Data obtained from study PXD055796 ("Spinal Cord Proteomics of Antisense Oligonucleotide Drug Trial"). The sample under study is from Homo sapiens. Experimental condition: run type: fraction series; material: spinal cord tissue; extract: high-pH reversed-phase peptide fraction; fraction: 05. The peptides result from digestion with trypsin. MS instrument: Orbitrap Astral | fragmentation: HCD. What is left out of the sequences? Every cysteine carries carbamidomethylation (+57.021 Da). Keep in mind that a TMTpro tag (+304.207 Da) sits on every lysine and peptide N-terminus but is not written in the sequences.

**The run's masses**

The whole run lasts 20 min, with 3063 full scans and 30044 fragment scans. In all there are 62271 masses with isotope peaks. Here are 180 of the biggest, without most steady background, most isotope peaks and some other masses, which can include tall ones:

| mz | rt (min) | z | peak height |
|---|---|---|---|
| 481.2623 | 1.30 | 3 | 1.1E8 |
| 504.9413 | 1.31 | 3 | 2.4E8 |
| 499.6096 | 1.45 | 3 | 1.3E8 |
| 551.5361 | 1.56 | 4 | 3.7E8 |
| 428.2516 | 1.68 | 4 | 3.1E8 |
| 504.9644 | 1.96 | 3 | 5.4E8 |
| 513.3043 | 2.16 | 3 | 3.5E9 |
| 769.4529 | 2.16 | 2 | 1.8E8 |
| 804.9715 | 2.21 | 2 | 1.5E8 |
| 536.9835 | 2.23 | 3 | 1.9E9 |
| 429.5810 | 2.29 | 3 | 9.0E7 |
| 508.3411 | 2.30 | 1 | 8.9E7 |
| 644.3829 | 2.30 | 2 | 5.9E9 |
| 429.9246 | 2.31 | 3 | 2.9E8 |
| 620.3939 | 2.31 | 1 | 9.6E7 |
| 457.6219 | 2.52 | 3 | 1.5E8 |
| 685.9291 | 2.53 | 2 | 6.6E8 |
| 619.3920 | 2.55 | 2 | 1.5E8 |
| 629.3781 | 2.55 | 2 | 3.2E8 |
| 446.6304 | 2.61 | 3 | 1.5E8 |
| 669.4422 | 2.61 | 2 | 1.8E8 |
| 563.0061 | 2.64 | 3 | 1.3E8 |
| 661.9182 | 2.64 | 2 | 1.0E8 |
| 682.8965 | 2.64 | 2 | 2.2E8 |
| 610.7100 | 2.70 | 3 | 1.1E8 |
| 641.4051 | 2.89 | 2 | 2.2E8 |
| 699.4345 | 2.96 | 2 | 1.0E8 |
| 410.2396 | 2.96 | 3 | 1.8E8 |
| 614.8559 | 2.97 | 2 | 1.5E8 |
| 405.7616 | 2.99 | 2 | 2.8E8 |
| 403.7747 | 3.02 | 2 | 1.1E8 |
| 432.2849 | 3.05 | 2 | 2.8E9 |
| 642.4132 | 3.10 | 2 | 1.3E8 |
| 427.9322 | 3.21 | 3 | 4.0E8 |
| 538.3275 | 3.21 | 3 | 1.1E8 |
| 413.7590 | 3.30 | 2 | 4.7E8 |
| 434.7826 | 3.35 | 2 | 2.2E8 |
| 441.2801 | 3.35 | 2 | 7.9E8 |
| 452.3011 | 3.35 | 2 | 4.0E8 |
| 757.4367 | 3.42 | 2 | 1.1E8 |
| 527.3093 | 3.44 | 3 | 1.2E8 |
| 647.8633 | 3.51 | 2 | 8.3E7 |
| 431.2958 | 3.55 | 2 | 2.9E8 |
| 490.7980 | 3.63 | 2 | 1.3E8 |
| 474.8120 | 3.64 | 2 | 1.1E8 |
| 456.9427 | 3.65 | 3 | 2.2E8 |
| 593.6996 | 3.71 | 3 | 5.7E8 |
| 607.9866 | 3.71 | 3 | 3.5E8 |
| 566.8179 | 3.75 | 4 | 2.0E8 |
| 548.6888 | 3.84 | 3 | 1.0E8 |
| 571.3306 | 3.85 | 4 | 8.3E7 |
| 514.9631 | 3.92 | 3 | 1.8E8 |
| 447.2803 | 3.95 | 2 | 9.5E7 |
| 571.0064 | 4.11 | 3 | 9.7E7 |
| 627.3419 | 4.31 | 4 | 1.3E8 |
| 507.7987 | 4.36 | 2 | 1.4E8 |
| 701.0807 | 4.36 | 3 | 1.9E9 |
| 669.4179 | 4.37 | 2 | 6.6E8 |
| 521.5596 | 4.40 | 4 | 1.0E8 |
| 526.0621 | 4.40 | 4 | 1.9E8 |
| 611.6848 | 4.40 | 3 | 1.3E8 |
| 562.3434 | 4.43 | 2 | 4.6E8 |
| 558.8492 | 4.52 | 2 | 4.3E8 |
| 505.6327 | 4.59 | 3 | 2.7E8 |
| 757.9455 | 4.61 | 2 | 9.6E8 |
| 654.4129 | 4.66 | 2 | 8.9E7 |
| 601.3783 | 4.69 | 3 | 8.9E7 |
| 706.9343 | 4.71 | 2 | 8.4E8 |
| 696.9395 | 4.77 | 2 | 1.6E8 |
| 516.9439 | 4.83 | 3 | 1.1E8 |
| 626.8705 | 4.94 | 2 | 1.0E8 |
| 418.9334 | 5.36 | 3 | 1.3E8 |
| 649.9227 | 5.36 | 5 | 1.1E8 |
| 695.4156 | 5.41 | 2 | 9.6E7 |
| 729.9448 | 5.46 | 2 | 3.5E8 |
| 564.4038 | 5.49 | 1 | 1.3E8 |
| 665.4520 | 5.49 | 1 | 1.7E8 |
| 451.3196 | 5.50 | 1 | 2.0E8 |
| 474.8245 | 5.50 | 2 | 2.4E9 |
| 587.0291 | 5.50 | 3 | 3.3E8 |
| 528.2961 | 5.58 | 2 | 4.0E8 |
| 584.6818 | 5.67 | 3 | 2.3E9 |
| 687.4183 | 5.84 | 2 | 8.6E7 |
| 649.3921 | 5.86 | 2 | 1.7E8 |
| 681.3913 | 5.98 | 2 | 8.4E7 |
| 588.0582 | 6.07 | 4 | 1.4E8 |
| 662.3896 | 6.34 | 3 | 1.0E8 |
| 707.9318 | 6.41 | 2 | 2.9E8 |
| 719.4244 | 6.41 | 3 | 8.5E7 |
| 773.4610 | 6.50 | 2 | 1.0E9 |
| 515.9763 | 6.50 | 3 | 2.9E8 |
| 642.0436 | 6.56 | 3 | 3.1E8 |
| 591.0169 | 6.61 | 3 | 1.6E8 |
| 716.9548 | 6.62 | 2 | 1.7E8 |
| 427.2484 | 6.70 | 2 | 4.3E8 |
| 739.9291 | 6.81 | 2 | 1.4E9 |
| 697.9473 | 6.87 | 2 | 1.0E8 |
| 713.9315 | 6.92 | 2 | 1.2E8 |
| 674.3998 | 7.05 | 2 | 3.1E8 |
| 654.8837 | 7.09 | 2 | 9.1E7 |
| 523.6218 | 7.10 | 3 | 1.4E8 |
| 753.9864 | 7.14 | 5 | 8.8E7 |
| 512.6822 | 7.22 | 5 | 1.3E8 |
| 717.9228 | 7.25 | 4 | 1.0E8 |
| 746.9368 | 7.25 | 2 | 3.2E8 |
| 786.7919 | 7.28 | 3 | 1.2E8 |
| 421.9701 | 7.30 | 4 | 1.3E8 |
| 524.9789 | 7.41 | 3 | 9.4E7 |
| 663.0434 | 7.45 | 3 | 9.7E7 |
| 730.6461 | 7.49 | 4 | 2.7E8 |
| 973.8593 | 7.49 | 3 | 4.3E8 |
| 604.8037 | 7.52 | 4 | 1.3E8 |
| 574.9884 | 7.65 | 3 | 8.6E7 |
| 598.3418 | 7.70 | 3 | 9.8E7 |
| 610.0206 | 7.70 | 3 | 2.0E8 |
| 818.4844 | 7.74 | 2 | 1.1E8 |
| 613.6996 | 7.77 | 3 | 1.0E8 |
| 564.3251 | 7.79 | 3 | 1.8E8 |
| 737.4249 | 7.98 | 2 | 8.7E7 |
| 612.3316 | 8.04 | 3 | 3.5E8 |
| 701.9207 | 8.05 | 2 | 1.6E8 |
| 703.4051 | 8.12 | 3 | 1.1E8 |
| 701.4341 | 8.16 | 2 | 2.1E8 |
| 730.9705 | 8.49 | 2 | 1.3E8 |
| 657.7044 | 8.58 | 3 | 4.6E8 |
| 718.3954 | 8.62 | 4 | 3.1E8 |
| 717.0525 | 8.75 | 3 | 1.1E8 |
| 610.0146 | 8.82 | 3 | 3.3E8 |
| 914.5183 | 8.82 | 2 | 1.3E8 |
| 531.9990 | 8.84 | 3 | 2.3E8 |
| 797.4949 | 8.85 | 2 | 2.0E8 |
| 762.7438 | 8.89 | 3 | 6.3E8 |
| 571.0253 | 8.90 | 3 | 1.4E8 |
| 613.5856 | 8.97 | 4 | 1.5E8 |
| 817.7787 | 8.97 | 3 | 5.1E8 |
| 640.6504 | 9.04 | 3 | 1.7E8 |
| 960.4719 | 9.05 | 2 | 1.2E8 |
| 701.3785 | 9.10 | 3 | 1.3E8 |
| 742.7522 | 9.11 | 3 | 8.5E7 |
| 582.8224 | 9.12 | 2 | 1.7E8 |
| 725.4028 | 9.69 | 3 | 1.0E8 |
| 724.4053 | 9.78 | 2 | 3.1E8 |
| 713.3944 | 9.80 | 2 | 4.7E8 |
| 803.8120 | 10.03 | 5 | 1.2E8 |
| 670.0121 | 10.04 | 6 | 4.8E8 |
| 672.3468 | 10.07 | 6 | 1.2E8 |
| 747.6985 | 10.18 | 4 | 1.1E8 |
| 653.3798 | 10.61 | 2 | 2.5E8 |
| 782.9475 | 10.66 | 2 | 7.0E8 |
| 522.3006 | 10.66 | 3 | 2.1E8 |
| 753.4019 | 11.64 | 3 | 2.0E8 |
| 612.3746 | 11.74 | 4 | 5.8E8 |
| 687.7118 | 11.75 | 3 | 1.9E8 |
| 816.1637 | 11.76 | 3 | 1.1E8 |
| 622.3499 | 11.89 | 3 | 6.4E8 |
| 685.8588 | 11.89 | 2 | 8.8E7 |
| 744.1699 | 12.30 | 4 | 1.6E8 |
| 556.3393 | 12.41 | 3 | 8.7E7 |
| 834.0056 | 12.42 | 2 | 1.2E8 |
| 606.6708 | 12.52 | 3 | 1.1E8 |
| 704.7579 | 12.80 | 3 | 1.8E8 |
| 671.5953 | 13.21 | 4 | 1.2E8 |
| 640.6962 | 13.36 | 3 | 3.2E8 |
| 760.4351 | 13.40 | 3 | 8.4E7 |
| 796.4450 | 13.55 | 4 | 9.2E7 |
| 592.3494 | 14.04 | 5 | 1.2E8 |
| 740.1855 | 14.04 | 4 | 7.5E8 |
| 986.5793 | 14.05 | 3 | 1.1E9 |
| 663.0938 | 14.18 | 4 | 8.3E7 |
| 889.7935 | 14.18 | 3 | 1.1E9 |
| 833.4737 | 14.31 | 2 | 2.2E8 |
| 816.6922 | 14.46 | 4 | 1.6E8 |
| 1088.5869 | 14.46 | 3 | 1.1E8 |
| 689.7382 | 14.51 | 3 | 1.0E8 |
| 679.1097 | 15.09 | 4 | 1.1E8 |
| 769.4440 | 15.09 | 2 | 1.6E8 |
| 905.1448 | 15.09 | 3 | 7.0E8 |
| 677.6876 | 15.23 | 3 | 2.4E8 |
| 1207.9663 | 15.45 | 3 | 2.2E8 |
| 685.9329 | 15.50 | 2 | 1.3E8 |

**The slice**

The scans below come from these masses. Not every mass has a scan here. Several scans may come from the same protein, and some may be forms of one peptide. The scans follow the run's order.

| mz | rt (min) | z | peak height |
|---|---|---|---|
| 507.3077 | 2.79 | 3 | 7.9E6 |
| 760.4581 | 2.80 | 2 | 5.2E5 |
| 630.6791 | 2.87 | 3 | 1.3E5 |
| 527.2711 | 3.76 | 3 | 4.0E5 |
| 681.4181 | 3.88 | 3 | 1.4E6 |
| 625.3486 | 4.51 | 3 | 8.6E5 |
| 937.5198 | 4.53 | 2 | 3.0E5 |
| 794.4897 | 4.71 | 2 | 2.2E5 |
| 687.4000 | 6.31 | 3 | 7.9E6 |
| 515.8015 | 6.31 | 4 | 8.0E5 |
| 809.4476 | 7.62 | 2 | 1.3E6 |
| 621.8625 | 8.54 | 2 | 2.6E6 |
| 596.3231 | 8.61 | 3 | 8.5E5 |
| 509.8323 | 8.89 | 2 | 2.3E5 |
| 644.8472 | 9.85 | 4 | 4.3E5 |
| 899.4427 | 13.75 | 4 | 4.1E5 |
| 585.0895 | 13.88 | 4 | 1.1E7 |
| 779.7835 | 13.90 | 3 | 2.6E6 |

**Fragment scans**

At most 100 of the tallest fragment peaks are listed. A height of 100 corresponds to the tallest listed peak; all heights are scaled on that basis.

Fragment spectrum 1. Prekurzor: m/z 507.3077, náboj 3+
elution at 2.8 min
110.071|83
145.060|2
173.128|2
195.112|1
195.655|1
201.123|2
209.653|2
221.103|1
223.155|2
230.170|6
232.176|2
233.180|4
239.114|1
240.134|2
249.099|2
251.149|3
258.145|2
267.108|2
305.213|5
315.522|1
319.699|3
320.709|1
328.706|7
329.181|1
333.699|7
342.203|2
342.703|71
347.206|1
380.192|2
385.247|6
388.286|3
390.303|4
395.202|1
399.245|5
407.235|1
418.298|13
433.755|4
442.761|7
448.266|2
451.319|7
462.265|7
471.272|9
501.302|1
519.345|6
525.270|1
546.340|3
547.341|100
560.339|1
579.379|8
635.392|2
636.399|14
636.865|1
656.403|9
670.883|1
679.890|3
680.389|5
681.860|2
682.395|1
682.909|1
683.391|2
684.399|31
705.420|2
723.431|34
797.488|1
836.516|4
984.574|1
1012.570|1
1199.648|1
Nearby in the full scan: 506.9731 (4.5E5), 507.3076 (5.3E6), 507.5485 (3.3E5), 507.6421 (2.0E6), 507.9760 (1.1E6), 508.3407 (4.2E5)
Ion assignments: y1 at 451.32; y4 at 723.43; y5 at 836.52; b1 at 418.30; b2 at 547.34; b3 at 684.40; b3^2 at 342.70; b4 at 797.49; b4^2 at 399.25; y4-H2O at 705.42; b3-H2O^2 at 333.70; a1 at 390.30; a2 at 519.35; a3 at 656.40; parent-H2O^3 at 501.30; internal HL-CO at 223.16; internal EH-CO at 239.11; internal EH-H2O at 249.10; internal HL at 251.15; internal EH at 267.11; internal EHL at 380.19; imm. H at 110.07; tag ion at 305.21
Assignment: LEHLTGNK (0.95)
Source protein: Rho-associated protein kinase 1 (ROCK1, Q13464)

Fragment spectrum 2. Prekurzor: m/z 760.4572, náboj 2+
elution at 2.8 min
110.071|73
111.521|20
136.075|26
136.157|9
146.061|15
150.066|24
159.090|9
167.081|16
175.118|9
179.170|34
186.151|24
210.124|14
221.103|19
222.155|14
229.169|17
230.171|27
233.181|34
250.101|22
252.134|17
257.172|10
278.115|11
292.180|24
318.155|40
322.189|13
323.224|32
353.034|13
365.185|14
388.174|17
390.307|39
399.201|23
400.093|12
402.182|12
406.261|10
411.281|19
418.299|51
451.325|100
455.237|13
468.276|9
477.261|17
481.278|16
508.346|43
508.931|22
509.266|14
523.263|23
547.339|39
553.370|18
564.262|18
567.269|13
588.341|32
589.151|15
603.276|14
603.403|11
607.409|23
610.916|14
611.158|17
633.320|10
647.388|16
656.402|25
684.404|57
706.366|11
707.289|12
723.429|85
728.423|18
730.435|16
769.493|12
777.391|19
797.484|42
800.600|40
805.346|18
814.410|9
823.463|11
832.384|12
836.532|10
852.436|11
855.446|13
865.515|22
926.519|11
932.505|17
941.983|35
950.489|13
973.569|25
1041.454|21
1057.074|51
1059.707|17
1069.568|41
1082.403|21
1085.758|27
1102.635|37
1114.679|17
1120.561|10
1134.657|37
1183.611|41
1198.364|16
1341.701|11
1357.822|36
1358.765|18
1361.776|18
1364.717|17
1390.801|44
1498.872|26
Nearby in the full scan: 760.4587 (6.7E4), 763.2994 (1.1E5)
Same neutral mass as scan 1, in a different charge state and at about the same time. Recurring here: that scan's b1, b2, b3, b4, y1, y4 and y5.
Ion assignments: y1 at 451.33; y4 at 723.43; y5 at 836.53; y6 at 973.57; y7 at 1102.64; b1 at 418.30; b2 at 547.34; b3 at 684.40; b4 at 797.48; a1 at 390.31; a3 at 656.40; a4 at 769.49; imm. H at 110.07
Assignment: LEHLTGNK (0.95)
Source protein: Rho-associated protein kinase 1 (ROCK1, Q13464)

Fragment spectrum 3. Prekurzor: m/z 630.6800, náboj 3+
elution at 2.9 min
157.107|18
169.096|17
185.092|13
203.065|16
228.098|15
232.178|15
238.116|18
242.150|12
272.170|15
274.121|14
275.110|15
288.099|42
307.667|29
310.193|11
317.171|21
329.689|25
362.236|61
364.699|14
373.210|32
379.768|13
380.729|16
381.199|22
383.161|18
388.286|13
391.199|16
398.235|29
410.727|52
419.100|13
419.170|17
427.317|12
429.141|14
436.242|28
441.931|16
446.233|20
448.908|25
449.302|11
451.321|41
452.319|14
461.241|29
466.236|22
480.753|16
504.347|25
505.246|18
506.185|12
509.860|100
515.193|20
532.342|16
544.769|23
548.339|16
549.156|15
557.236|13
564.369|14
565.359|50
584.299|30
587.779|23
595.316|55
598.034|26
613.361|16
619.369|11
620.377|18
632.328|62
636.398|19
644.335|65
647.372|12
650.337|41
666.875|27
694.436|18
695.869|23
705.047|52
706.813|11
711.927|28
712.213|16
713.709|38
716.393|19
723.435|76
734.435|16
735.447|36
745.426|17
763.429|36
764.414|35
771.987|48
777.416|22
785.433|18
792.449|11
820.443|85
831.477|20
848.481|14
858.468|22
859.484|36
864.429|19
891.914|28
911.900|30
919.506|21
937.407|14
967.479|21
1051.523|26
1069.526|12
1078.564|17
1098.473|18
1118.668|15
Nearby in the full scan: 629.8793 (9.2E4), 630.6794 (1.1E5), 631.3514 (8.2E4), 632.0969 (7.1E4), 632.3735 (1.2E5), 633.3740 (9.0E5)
Ion assignments: y1 at 451.32; y2 at 565.36; y3 at 636.40; y4 at 723.44; b1 at 362.24; b4 at 650.34; b5 at 763.43; b6 at 820.44; b7 at 967.48; y2-NH3 at 548.34; y3-NH3 at 619.37; y3-NH3^2 at 310.19; b4-H2O at 632.33; b5-H2O at 745.43; b8-NH3 at 1051.52; a6 at 792.45
Assignment: GNSSLGM[+15.9949]TVSANK (0.99)
Source protein: Multiple PDZ domain protein (MPDZ, O75970)

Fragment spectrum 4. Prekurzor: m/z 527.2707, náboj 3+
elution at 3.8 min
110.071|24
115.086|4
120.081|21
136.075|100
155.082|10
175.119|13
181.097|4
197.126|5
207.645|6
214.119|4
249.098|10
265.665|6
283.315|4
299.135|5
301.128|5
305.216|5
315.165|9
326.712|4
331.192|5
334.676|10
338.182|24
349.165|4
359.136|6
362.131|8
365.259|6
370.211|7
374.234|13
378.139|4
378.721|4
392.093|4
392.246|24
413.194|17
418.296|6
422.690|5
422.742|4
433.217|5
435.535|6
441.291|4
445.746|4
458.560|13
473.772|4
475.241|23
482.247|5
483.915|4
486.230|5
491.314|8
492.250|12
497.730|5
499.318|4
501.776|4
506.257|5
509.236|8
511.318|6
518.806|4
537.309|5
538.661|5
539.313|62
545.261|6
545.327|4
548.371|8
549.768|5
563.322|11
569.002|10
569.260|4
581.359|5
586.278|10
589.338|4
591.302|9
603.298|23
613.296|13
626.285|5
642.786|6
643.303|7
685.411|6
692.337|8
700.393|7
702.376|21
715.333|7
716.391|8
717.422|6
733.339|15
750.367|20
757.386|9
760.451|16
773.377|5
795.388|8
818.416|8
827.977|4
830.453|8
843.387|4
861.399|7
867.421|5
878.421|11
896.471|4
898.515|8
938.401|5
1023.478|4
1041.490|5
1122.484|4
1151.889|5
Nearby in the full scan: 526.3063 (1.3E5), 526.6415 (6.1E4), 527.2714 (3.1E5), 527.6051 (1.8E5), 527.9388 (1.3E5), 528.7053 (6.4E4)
Ion assignments: y1 at 175.12; y2 at 338.18; y3 at 475.24; y4 at 603.30; y5 at 750.37; y6 at 878.42; y7 at 1041.49; b1 at 392.25; b2 at 539.31; b3 at 702.38; y4-NH3 at 586.28; y5-NH3 at 733.34; y6-NH3 at 861.40; b7-NH3^2 at 613.30; a2 at 511.32; internal HY at 301.13; internal FQH at 413.19; imm. H at 110.07; imm. F at 120.08; imm. Y at 136.08; tag ion at 305.22
Assignment: SFYQFQHYR (0.99)
Source protein: Exosome RNA helicase MTR4 (MTREX, P42285)

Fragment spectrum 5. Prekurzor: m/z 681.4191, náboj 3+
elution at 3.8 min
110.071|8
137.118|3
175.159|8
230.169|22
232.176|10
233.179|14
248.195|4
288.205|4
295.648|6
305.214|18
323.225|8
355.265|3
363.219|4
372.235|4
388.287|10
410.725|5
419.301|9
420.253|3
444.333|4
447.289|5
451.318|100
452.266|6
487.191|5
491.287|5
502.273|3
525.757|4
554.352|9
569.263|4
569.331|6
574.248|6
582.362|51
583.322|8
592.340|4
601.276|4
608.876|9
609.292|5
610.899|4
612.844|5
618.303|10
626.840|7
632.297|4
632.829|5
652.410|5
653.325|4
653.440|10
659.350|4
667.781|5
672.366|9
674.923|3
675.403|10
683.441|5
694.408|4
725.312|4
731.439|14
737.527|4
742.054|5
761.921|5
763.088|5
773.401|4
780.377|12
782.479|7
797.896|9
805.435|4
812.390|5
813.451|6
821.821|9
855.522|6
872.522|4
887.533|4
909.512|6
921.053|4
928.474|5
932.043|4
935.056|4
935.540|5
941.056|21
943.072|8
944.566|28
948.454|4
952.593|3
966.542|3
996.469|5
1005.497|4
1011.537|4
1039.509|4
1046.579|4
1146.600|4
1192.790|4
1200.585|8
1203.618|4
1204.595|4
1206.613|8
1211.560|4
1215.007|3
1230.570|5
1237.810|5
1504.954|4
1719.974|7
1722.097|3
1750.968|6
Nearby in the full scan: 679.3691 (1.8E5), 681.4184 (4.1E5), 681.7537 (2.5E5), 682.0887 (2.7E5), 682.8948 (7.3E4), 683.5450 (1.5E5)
Ion assignments: y1 at 451.32; y3 at 694.41; y5 at 935.54; b1 at 737.53; b4^2 at 554.35; b5^2 at 610.90; b6^2 at 674.92; y4-NH3 at 805.44; y6-H2O at 1046.58; parent-H2O^3 at 675.40; tag ion at 305.21
Assignment: KIQELQNEK (0.95)
Source protein: Rho-associated protein kinase 1 (ROCK1, Q13464)

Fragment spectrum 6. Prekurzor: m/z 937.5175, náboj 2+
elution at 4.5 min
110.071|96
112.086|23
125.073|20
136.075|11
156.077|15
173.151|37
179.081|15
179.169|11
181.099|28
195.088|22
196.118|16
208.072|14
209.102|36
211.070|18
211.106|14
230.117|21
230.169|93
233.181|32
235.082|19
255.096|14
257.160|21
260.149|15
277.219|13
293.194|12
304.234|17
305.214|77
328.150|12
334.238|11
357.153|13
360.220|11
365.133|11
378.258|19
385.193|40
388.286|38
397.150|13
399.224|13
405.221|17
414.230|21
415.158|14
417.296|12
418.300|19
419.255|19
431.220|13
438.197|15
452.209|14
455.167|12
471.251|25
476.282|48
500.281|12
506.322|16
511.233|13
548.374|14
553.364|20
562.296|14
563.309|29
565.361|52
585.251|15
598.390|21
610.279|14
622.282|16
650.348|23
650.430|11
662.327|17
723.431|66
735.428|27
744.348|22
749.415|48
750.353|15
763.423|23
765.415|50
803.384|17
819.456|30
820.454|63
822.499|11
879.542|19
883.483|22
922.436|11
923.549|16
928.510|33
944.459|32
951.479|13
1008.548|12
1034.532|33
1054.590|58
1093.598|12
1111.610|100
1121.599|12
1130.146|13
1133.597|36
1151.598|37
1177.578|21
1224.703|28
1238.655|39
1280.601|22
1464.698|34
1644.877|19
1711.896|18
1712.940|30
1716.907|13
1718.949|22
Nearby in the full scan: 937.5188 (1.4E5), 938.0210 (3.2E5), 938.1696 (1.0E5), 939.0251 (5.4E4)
Relative to scan 3, the neutral mass is about 16.00 Da lighter. The peaks in common include that scan's b4, b5, b6, y2 and y4. Shifted by that mass: that scan's b7 to 951.48.
Ion assignments: y2 at 565.36; y4 at 723.43; y5 at 822.50; y6 at 923.55; y7 at 1054.59; y8 at 1111.61; y9 at 1224.70; b2 at 476.28; b3 at 563.31; b4 at 650.35; b5 at 763.42; b6 at 820.45; b7 at 951.48; b9 at 1151.60; b10 at 1238.66; y8-H2O at 1093.60; b8-H2O at 1034.53; b9-H2O at 1133.60; a1 at 334.24; a5 at 735.43; parent-H2O^2 at 928.51; tag ion at 305.21
Assignment: GNSSLGMTVSANK (0.99)
Source protein: Multiple PDZ domain protein (MPDZ, O75970)

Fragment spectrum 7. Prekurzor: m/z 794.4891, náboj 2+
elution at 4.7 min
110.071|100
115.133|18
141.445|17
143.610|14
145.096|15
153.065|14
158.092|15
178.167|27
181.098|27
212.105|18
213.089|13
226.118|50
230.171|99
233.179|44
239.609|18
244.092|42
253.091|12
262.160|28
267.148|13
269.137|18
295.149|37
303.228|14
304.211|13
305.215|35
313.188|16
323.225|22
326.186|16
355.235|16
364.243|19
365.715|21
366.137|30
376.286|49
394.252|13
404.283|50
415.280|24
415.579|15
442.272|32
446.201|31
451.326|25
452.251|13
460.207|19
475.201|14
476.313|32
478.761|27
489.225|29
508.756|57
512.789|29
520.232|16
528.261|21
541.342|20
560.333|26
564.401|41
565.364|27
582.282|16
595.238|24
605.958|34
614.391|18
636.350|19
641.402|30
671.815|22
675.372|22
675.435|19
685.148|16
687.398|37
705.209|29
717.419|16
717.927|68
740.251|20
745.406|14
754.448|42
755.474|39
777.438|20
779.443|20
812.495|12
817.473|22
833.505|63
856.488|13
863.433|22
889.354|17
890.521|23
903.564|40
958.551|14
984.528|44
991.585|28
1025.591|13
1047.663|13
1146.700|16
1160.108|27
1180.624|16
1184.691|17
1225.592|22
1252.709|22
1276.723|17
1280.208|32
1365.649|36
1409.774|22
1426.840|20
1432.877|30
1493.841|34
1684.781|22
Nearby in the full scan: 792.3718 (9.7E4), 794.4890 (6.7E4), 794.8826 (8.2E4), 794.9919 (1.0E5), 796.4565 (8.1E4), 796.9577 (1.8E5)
Ion assignments: y1 at 451.33; y2 at 564.40; y5 at 833.51; y8 at 1146.70; b1 at 442.27; b4 at 755.47; b5 at 812.50; b7^2 at 512.79; b8-H2O^2 at 560.33; a3 at 614.39; imm. H at 110.07; tag ion at 305.22
Assignment: HSLIGPDIK (0.95)
Source protein: Multiple PDZ domain protein (MPDZ, O75970)

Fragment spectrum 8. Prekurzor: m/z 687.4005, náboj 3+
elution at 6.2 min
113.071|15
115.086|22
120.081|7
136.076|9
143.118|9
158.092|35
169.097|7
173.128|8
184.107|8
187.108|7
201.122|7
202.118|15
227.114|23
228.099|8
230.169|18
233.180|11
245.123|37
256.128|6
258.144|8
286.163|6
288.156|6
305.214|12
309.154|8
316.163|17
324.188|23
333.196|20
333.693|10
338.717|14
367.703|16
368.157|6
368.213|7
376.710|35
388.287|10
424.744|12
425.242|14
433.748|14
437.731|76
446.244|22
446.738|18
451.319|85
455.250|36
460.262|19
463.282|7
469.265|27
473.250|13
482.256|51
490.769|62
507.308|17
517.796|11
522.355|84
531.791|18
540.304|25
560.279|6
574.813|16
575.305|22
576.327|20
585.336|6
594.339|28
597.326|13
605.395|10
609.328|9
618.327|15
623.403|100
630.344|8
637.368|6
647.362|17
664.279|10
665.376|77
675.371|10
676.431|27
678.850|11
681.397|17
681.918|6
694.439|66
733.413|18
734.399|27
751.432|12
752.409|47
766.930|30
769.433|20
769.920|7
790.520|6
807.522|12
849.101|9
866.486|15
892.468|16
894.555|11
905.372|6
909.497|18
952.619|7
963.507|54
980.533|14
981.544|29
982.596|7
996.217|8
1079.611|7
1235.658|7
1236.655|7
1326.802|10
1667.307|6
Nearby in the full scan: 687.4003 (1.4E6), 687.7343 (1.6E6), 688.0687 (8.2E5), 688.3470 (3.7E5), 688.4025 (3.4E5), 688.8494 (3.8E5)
Ion assignments: y1 at 451.32; y2 at 522.36; y3 at 623.40; y4 at 694.44; y5 at 807.52; y6 at 894.56; b2 at 507.31; b3 at 594.34; b4 at 665.38; b5 at 752.41; b6 at 909.50; b6^2 at 455.25; b7 at 980.53; b7^2 at 490.77; b8^2 at 540.30; b13^2 at 769.92; y3-H2O at 605.40; y4-H2O at 676.43; y4-H2O^2 at 338.72; b3-H2O at 576.33; b4-H2O at 647.36; b5-H2O at 734.40; b6-NH3 at 892.47; b6-H2O^2 at 446.24; b6-NH3^2 at 446.74; b7-NH3 at 963.51; b7-NH3^2 at 482.26; b8-NH3^2 at 531.79; b9-H2O^2 at 574.81; b9-NH3^2 at 575.31; b10-H2O at 1235.66; b10-H2O^2 at 618.33; parent-H2O^3 at 681.40; internal VS-H2O at 169.10; internal SL-CO at 173.13; internal VS at 187.11; internal SL at 201.12; internal SR[+0.9840]-H2O at 227.11; internal SR[+0.9840] at 245.12; internal AVS at 258.14; internal SSL at 288.16; internal ASR[+0.9840] at 316.16; tag ion at 305.21; b10-H2O+i at 1236.66
Assignment: TTSASR[+0.9840]AVSSLATAK (0.90)
Source protein: Serine/threonine-protein kinase DCLK1 (DCLK1, O15075)

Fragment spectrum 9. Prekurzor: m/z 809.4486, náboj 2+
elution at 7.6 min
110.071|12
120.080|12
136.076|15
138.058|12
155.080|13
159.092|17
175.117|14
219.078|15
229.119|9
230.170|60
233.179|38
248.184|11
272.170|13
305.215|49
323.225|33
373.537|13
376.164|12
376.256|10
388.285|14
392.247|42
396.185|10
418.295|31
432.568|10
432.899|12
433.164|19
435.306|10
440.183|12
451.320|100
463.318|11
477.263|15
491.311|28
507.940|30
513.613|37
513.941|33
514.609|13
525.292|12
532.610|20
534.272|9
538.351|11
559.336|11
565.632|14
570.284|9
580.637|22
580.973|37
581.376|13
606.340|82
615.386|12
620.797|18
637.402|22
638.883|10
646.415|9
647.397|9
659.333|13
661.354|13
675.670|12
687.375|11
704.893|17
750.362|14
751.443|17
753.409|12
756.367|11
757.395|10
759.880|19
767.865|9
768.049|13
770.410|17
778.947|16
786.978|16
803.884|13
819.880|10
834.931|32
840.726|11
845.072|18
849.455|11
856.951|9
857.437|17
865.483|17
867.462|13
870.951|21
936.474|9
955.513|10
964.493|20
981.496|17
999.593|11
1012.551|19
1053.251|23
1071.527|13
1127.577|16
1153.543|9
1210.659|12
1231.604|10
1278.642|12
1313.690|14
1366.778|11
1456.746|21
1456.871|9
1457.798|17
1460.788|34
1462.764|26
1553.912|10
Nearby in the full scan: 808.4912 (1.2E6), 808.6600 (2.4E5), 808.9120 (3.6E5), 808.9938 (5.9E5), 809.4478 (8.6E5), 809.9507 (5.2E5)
Ion assignments: y1 at 451.32; y2 at 637.40; y3 at 751.44; y4 at 865.48; y5 at 1012.55; y6 at 1127.58; b1 at 392.25; b2 at 491.31; b3 at 606.34; b4 at 753.41; b5 at 867.46; b6 at 981.50; b5-H2O at 849.46; a2 at 463.32; internal FNN at 376.16; imm. F at 120.08; imm. W at 159.09; tag ion at 305.22
Assignment: SVDFNNWK (0.99)
Source protein: Prostaglandin E synthase 3 (PTGES3, Q15185)

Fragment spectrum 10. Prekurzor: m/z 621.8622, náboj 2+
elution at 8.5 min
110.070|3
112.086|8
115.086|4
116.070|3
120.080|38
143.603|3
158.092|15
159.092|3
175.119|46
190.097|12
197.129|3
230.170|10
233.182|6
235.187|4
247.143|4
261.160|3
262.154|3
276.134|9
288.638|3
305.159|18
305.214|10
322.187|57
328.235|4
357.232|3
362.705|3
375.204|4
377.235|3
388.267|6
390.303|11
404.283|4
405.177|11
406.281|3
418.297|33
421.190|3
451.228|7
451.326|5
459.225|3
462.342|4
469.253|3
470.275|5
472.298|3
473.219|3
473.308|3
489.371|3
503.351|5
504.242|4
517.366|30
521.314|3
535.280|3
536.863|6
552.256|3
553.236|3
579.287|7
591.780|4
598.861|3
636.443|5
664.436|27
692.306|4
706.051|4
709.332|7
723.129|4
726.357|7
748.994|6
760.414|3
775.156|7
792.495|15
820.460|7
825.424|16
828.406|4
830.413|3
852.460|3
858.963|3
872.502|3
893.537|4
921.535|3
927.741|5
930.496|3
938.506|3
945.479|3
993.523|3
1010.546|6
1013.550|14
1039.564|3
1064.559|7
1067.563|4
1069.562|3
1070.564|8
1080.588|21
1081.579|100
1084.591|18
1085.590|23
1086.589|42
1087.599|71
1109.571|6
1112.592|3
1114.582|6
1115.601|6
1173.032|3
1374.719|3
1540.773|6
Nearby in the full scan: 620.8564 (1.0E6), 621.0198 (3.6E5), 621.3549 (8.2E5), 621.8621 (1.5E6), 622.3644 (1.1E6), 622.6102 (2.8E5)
Ion assignments: y1 at 175.12; y2 at 322.19; y3 at 451.23; y4 at 579.29; y5 at 726.36; y6 at 825.42; b1 at 418.30; b2 at 517.37; b3 at 664.44; b4 at 792.50; b5 at 921.54; y1-NH3 at 158.09; y2-NH3 at 305.16; y5-NH3 at 709.33; a1 at 390.30; a2 at 489.37; a3 at 636.44; a5 at 893.54; internal VFQ at 375.20; internal FQE at 405.18; internal VFQE at 504.24; imm. R-NH3 at 112.09; imm. F at 120.08; tag ion at 305.21
Assignment: IVFQEFR (0.99)
Source protein: Myosin-10 (MYH10, P35580) (or a close relative)

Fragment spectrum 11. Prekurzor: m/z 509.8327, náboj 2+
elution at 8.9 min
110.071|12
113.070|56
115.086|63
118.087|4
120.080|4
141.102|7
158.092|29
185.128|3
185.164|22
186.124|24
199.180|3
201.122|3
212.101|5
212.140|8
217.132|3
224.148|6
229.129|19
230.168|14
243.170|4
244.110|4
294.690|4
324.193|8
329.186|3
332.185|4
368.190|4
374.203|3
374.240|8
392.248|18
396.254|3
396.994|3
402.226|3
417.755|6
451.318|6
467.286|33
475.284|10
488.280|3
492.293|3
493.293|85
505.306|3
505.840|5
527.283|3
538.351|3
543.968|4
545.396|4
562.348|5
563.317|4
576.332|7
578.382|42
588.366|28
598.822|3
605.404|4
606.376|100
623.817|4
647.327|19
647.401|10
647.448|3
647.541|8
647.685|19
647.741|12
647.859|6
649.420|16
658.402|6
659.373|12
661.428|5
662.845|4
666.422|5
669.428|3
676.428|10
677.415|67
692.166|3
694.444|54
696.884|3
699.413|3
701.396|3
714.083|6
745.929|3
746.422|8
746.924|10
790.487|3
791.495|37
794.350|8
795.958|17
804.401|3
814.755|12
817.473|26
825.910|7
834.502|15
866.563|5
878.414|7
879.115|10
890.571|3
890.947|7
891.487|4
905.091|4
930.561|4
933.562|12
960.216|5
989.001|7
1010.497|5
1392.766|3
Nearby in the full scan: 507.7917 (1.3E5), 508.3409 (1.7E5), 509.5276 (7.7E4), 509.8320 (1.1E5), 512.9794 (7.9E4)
Ion assignments: -
Assignment: unknown

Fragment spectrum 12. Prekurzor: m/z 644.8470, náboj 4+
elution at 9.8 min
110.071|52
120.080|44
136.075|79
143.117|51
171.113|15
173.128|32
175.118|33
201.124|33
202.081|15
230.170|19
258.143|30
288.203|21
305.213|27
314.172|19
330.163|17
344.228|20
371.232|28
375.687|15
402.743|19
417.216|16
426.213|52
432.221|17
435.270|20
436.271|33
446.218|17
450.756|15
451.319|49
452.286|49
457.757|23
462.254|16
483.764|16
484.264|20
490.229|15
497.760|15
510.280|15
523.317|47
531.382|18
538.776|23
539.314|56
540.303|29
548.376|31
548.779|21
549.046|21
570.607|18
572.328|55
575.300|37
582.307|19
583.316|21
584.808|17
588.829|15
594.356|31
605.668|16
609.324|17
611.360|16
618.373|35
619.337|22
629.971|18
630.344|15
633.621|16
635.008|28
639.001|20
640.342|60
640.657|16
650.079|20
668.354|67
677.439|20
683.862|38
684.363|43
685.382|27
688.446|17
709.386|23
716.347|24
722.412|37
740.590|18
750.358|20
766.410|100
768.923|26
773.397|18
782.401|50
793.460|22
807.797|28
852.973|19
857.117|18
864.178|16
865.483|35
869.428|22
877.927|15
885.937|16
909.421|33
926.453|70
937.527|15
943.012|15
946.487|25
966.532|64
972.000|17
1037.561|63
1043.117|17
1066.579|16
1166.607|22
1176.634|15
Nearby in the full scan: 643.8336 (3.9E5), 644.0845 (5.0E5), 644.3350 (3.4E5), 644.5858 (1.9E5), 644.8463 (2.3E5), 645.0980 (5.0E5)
Ion assignments: y1 at 175.12; y2 at 288.20; y3 at 435.27; y4 at 572.33; y5 at 709.39; y6 at 766.41; y7 at 865.48; y8 at 966.53; y8^2 at 483.76; y9 at 1037.56; y10 at 1166.61; y11^2 at 640.34; y12^2 at 683.86; y14^2 at 768.92; b1 at 452.29; b2 at 539.31; b3 at 668.35; b4 at 782.40; b5 at 869.43; b6 at 926.45; y9-H2O^2 at 510.28; y10-NH3^2 at 575.30; b6-NH3 at 909.42; internal SGL at 258.14; internal LEA at 314.17; internal SLE at 330.16; imm. H at 110.07; imm. F at 120.08; tag ion at 305.21; y8^2+i at 484.26; y12^2+i at 684.36
Assignment: FSENSGLGISLEATVGHHFIR isolated at M+1 (0.99)
Source protein: Multiple PDZ domain protein (MPDZ, O75970)

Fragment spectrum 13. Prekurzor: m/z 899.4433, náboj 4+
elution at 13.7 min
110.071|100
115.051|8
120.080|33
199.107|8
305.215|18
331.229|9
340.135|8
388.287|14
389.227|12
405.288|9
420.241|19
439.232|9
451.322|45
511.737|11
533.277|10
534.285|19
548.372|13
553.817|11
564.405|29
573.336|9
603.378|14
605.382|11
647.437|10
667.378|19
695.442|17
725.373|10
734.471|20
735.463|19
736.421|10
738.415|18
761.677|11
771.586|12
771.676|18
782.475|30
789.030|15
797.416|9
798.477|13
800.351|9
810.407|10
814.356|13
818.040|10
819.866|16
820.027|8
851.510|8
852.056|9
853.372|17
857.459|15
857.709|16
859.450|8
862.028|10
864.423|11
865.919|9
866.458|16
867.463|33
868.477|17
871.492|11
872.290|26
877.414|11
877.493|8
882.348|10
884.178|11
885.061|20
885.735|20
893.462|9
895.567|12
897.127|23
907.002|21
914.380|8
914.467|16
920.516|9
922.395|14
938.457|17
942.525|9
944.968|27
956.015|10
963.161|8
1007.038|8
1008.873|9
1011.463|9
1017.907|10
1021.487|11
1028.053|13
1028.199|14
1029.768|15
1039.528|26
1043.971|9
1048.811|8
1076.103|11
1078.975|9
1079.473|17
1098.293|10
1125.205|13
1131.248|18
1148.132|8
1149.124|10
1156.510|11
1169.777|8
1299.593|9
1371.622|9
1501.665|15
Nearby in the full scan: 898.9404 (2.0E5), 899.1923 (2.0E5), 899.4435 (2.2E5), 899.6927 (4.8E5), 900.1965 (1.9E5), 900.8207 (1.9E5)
Ion assignments: y1 at 451.32; y2 at 564.41; y3 at 695.44; y4 at 782.48; y5 at 895.57; b1 at 420.24; b2 at 534.29; b5 at 938.46; b8 at 1299.59; b10 at 1501.67; b11^2 at 819.87; b6-H2O at 1021.49; imm. H at 110.07; imm. F at 120.08; tag ion at 305.22
Assignment: DNFQETMEAMHIM[+15.9949]GFSHEEILSMLK isolated at M+2 (0.70); or DNFQETMEAMHIMGFSH[+15.9949]EEILSMLK isolated at M+2 (0.15); or another sequence or form (0.15)
Positional isomers that this scan does not fully resolve.
Source protein: Myosin-10 (MYH10, P35580)

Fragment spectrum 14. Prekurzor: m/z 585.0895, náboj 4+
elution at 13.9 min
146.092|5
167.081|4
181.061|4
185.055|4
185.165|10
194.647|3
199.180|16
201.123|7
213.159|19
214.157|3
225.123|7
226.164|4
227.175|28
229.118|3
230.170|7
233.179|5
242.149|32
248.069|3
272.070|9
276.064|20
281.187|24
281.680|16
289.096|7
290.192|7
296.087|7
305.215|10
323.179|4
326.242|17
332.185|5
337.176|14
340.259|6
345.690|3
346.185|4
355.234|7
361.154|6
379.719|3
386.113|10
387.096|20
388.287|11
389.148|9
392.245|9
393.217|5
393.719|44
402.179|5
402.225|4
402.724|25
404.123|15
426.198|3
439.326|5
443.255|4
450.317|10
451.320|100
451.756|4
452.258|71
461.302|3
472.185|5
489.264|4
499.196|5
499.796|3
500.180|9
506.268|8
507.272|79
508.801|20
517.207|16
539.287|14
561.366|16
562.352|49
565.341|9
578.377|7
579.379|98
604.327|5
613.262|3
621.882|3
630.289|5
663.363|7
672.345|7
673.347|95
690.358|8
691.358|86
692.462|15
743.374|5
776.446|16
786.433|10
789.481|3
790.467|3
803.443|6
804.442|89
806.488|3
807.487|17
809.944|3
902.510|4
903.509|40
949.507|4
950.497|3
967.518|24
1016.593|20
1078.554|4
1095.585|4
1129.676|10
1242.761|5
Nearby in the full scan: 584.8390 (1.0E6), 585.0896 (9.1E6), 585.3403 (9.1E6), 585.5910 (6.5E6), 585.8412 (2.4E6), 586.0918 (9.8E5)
Ion assignments: y1 at 451.32; y1^2 at 226.16; y2 at 579.38; y2^2 at 290.19; y3 at 692.46; y4 at 807.49; y5 at 967.52; y6 at 1095.59; b1 at 392.25; b2 at 507.27; b3 at 604.33; b4 at 691.36; b5 at 804.44; b6 at 903.51; b7 at 1016.59; b8 at 1129.68; b9 at 1242.76; y2-H2O at 561.37; y2-NH3 at 562.35; y2-NH3^2 at 281.68; y4-H2O at 789.48; y4-NH3 at 790.47; y5-H2O at 949.51; y5-NH3 at 950.50; y6-NH3 at 1078.55; y6-H2O^2 at 539.29; b2-H2O at 489.26; b4-H2O at 673.35; b5-H2O at 786.43; a4 at 663.36; a5 at 776.45; internal IV-CO at 185.17; internal LL-CO at 199.18; internal SI at 201.12; internal IV at 213.16; internal LL at 227.18; internal DI at 229.12; internal LQ at 242.15; internal CD-CO at 248.07; internal CD at 276.06; internal QC at 289.10; internal IVL at 326.24; internal LLL at 340.26; internal LLQ at 355.23; internal CDI at 389.15; internal LQC at 402.18; internal QCD at 404.12; internal IVLL at 439.33; internal LQCD at 517.21; tag ion at 305.22
Assignment: SDPSIVLLLQCDIQK (0.99)
Source protein: Visinin-like protein 1 (VSNL1, P62760)

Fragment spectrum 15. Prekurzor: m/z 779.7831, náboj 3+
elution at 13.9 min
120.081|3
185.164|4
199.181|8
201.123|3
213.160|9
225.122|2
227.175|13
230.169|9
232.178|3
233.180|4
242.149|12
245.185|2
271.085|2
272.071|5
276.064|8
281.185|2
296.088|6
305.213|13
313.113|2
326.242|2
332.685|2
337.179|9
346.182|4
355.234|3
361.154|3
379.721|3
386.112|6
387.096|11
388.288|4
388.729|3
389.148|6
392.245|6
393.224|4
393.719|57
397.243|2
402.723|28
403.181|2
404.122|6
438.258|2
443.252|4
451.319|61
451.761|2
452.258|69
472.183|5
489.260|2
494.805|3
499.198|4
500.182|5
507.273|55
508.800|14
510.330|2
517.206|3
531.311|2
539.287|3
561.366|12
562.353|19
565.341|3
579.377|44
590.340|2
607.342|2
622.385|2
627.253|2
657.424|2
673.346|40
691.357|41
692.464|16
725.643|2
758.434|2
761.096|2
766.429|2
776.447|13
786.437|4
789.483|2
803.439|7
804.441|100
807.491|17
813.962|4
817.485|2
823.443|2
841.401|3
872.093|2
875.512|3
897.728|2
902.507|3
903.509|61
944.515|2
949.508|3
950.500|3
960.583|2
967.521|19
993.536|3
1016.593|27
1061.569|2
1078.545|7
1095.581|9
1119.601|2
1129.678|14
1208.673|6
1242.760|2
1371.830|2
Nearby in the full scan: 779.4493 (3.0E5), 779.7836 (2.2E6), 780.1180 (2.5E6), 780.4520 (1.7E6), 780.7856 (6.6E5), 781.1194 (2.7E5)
The same neutral mass as scan 14, in a different charge state and at about the same time. Recurring here: scan 14's b8, b9, y1, y2, y3, y4, y5 and y6.
Ion assignments: y1 at 451.32; y2 at 579.38; y3 at 692.46; y4 at 807.49; y5 at 967.52; y6 at 1095.58; y7 at 1208.67; b1 at 392.25; b2 at 507.27; b4 at 691.36; b5 at 804.44; b6 at 903.51; b7 at 1016.59; b8 at 1129.68; b9 at 1242.76; y2-H2O at 561.37; y2-NH3 at 562.35; y4-H2O at 789.48; y5-H2O at 949.51; y5-NH3 at 950.50; y6-NH3 at 1078.55; y6-H2O^2 at 539.29; b2-H2O at 489.26; b4-H2O at 673.35; b5-H2O at 786.44; a5 at 776.45; a6 at 875.51; internal IV-CO at 185.16; internal LL-CO at 199.18; internal SI at 201.12; internal IV at 213.16; internal LL at 227.18; internal LQ at 242.15; internal CD at 276.06; internal IVL at 326.24; internal LLQ at 355.23; internal CDI at 389.15; internal PSIV at 397.24; internal QCD at 404.12; internal PSIVL at 510.33; internal LQCD at 517.21; tag ion at 305.21
Assignment: SDPSIVLLLQCDIQK (0.99)
Source protein: Visinin-like protein 1 (VSNL1, P62760)

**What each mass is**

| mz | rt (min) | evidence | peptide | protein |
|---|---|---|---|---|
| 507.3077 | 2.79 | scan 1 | LEHLTGNK | ROCK1 |
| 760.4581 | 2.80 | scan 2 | LEHLTGNK | ROCK1 |
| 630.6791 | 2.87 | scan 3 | GNSSLGM[+15.9949]TVSANK | MPDZ |
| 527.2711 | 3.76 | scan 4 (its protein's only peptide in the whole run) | SFYQFQHYR | MTREX (rests on one peptide) |
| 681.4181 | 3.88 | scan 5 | KIQELQNEK | ROCK1 |
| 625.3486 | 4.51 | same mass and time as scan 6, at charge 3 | GNSSLGMTVSANK | MPDZ |
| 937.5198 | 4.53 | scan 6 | GNSSLGMTVSANK | MPDZ |
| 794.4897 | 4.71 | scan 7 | HSLIGPDIK | MPDZ |
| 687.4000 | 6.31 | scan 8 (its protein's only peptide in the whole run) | TTSASR[+0.9840]AVSSLATAK | DCLK1 (rests on one peptide) |
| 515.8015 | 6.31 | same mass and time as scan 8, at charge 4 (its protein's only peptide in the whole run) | TTSASR[+0.9840]AVSSLATAK | DCLK1 (rests on one peptide) |
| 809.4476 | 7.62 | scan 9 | SVDFNNWK | PTGES3 |
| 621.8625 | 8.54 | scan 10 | IVFQEFR | MYH10 (or a close relative) |
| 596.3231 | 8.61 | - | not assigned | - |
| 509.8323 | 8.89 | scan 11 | not assigned | - |
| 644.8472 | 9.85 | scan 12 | FSENSGLGISLEATVGHHFIR isolated at M+1 | MPDZ |
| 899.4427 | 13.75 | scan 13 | DNFQETMEAMHIM[+15.9949]GFSHEEILSMLK isolated at M+2 (site uncertain) | MYH10 |
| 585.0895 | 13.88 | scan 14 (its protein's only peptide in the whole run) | SDPSIVLLLQCDIQK | VSNL1 (rests on one peptide) |
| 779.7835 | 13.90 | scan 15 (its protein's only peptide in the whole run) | SDPSIVLLLQCDIQK | VSNL1 (rests on one peptide) |

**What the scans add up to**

- Scans 1, 2 and 5: 2 peptides of Rho-associated protein kinase 1 (ROCK1, Q13464). These scans cover residues 755-762 and 877-885 of its 1354 residues.
- Scans 3, 6, 7 and 12: 3 peptides of Multiple PDZ domain protein (MPDZ, O75970). These scans cover residues 559-579, 1014-1026 and 1077-1085 of its 2070 residues.
- Scans 10 and 13: 2 peptides of Myosin-10 (MYH10, P35580). These scans cover residues 324-348 and 719-725 of its 1976 residues. 1 of the peptides could also come from a close relative.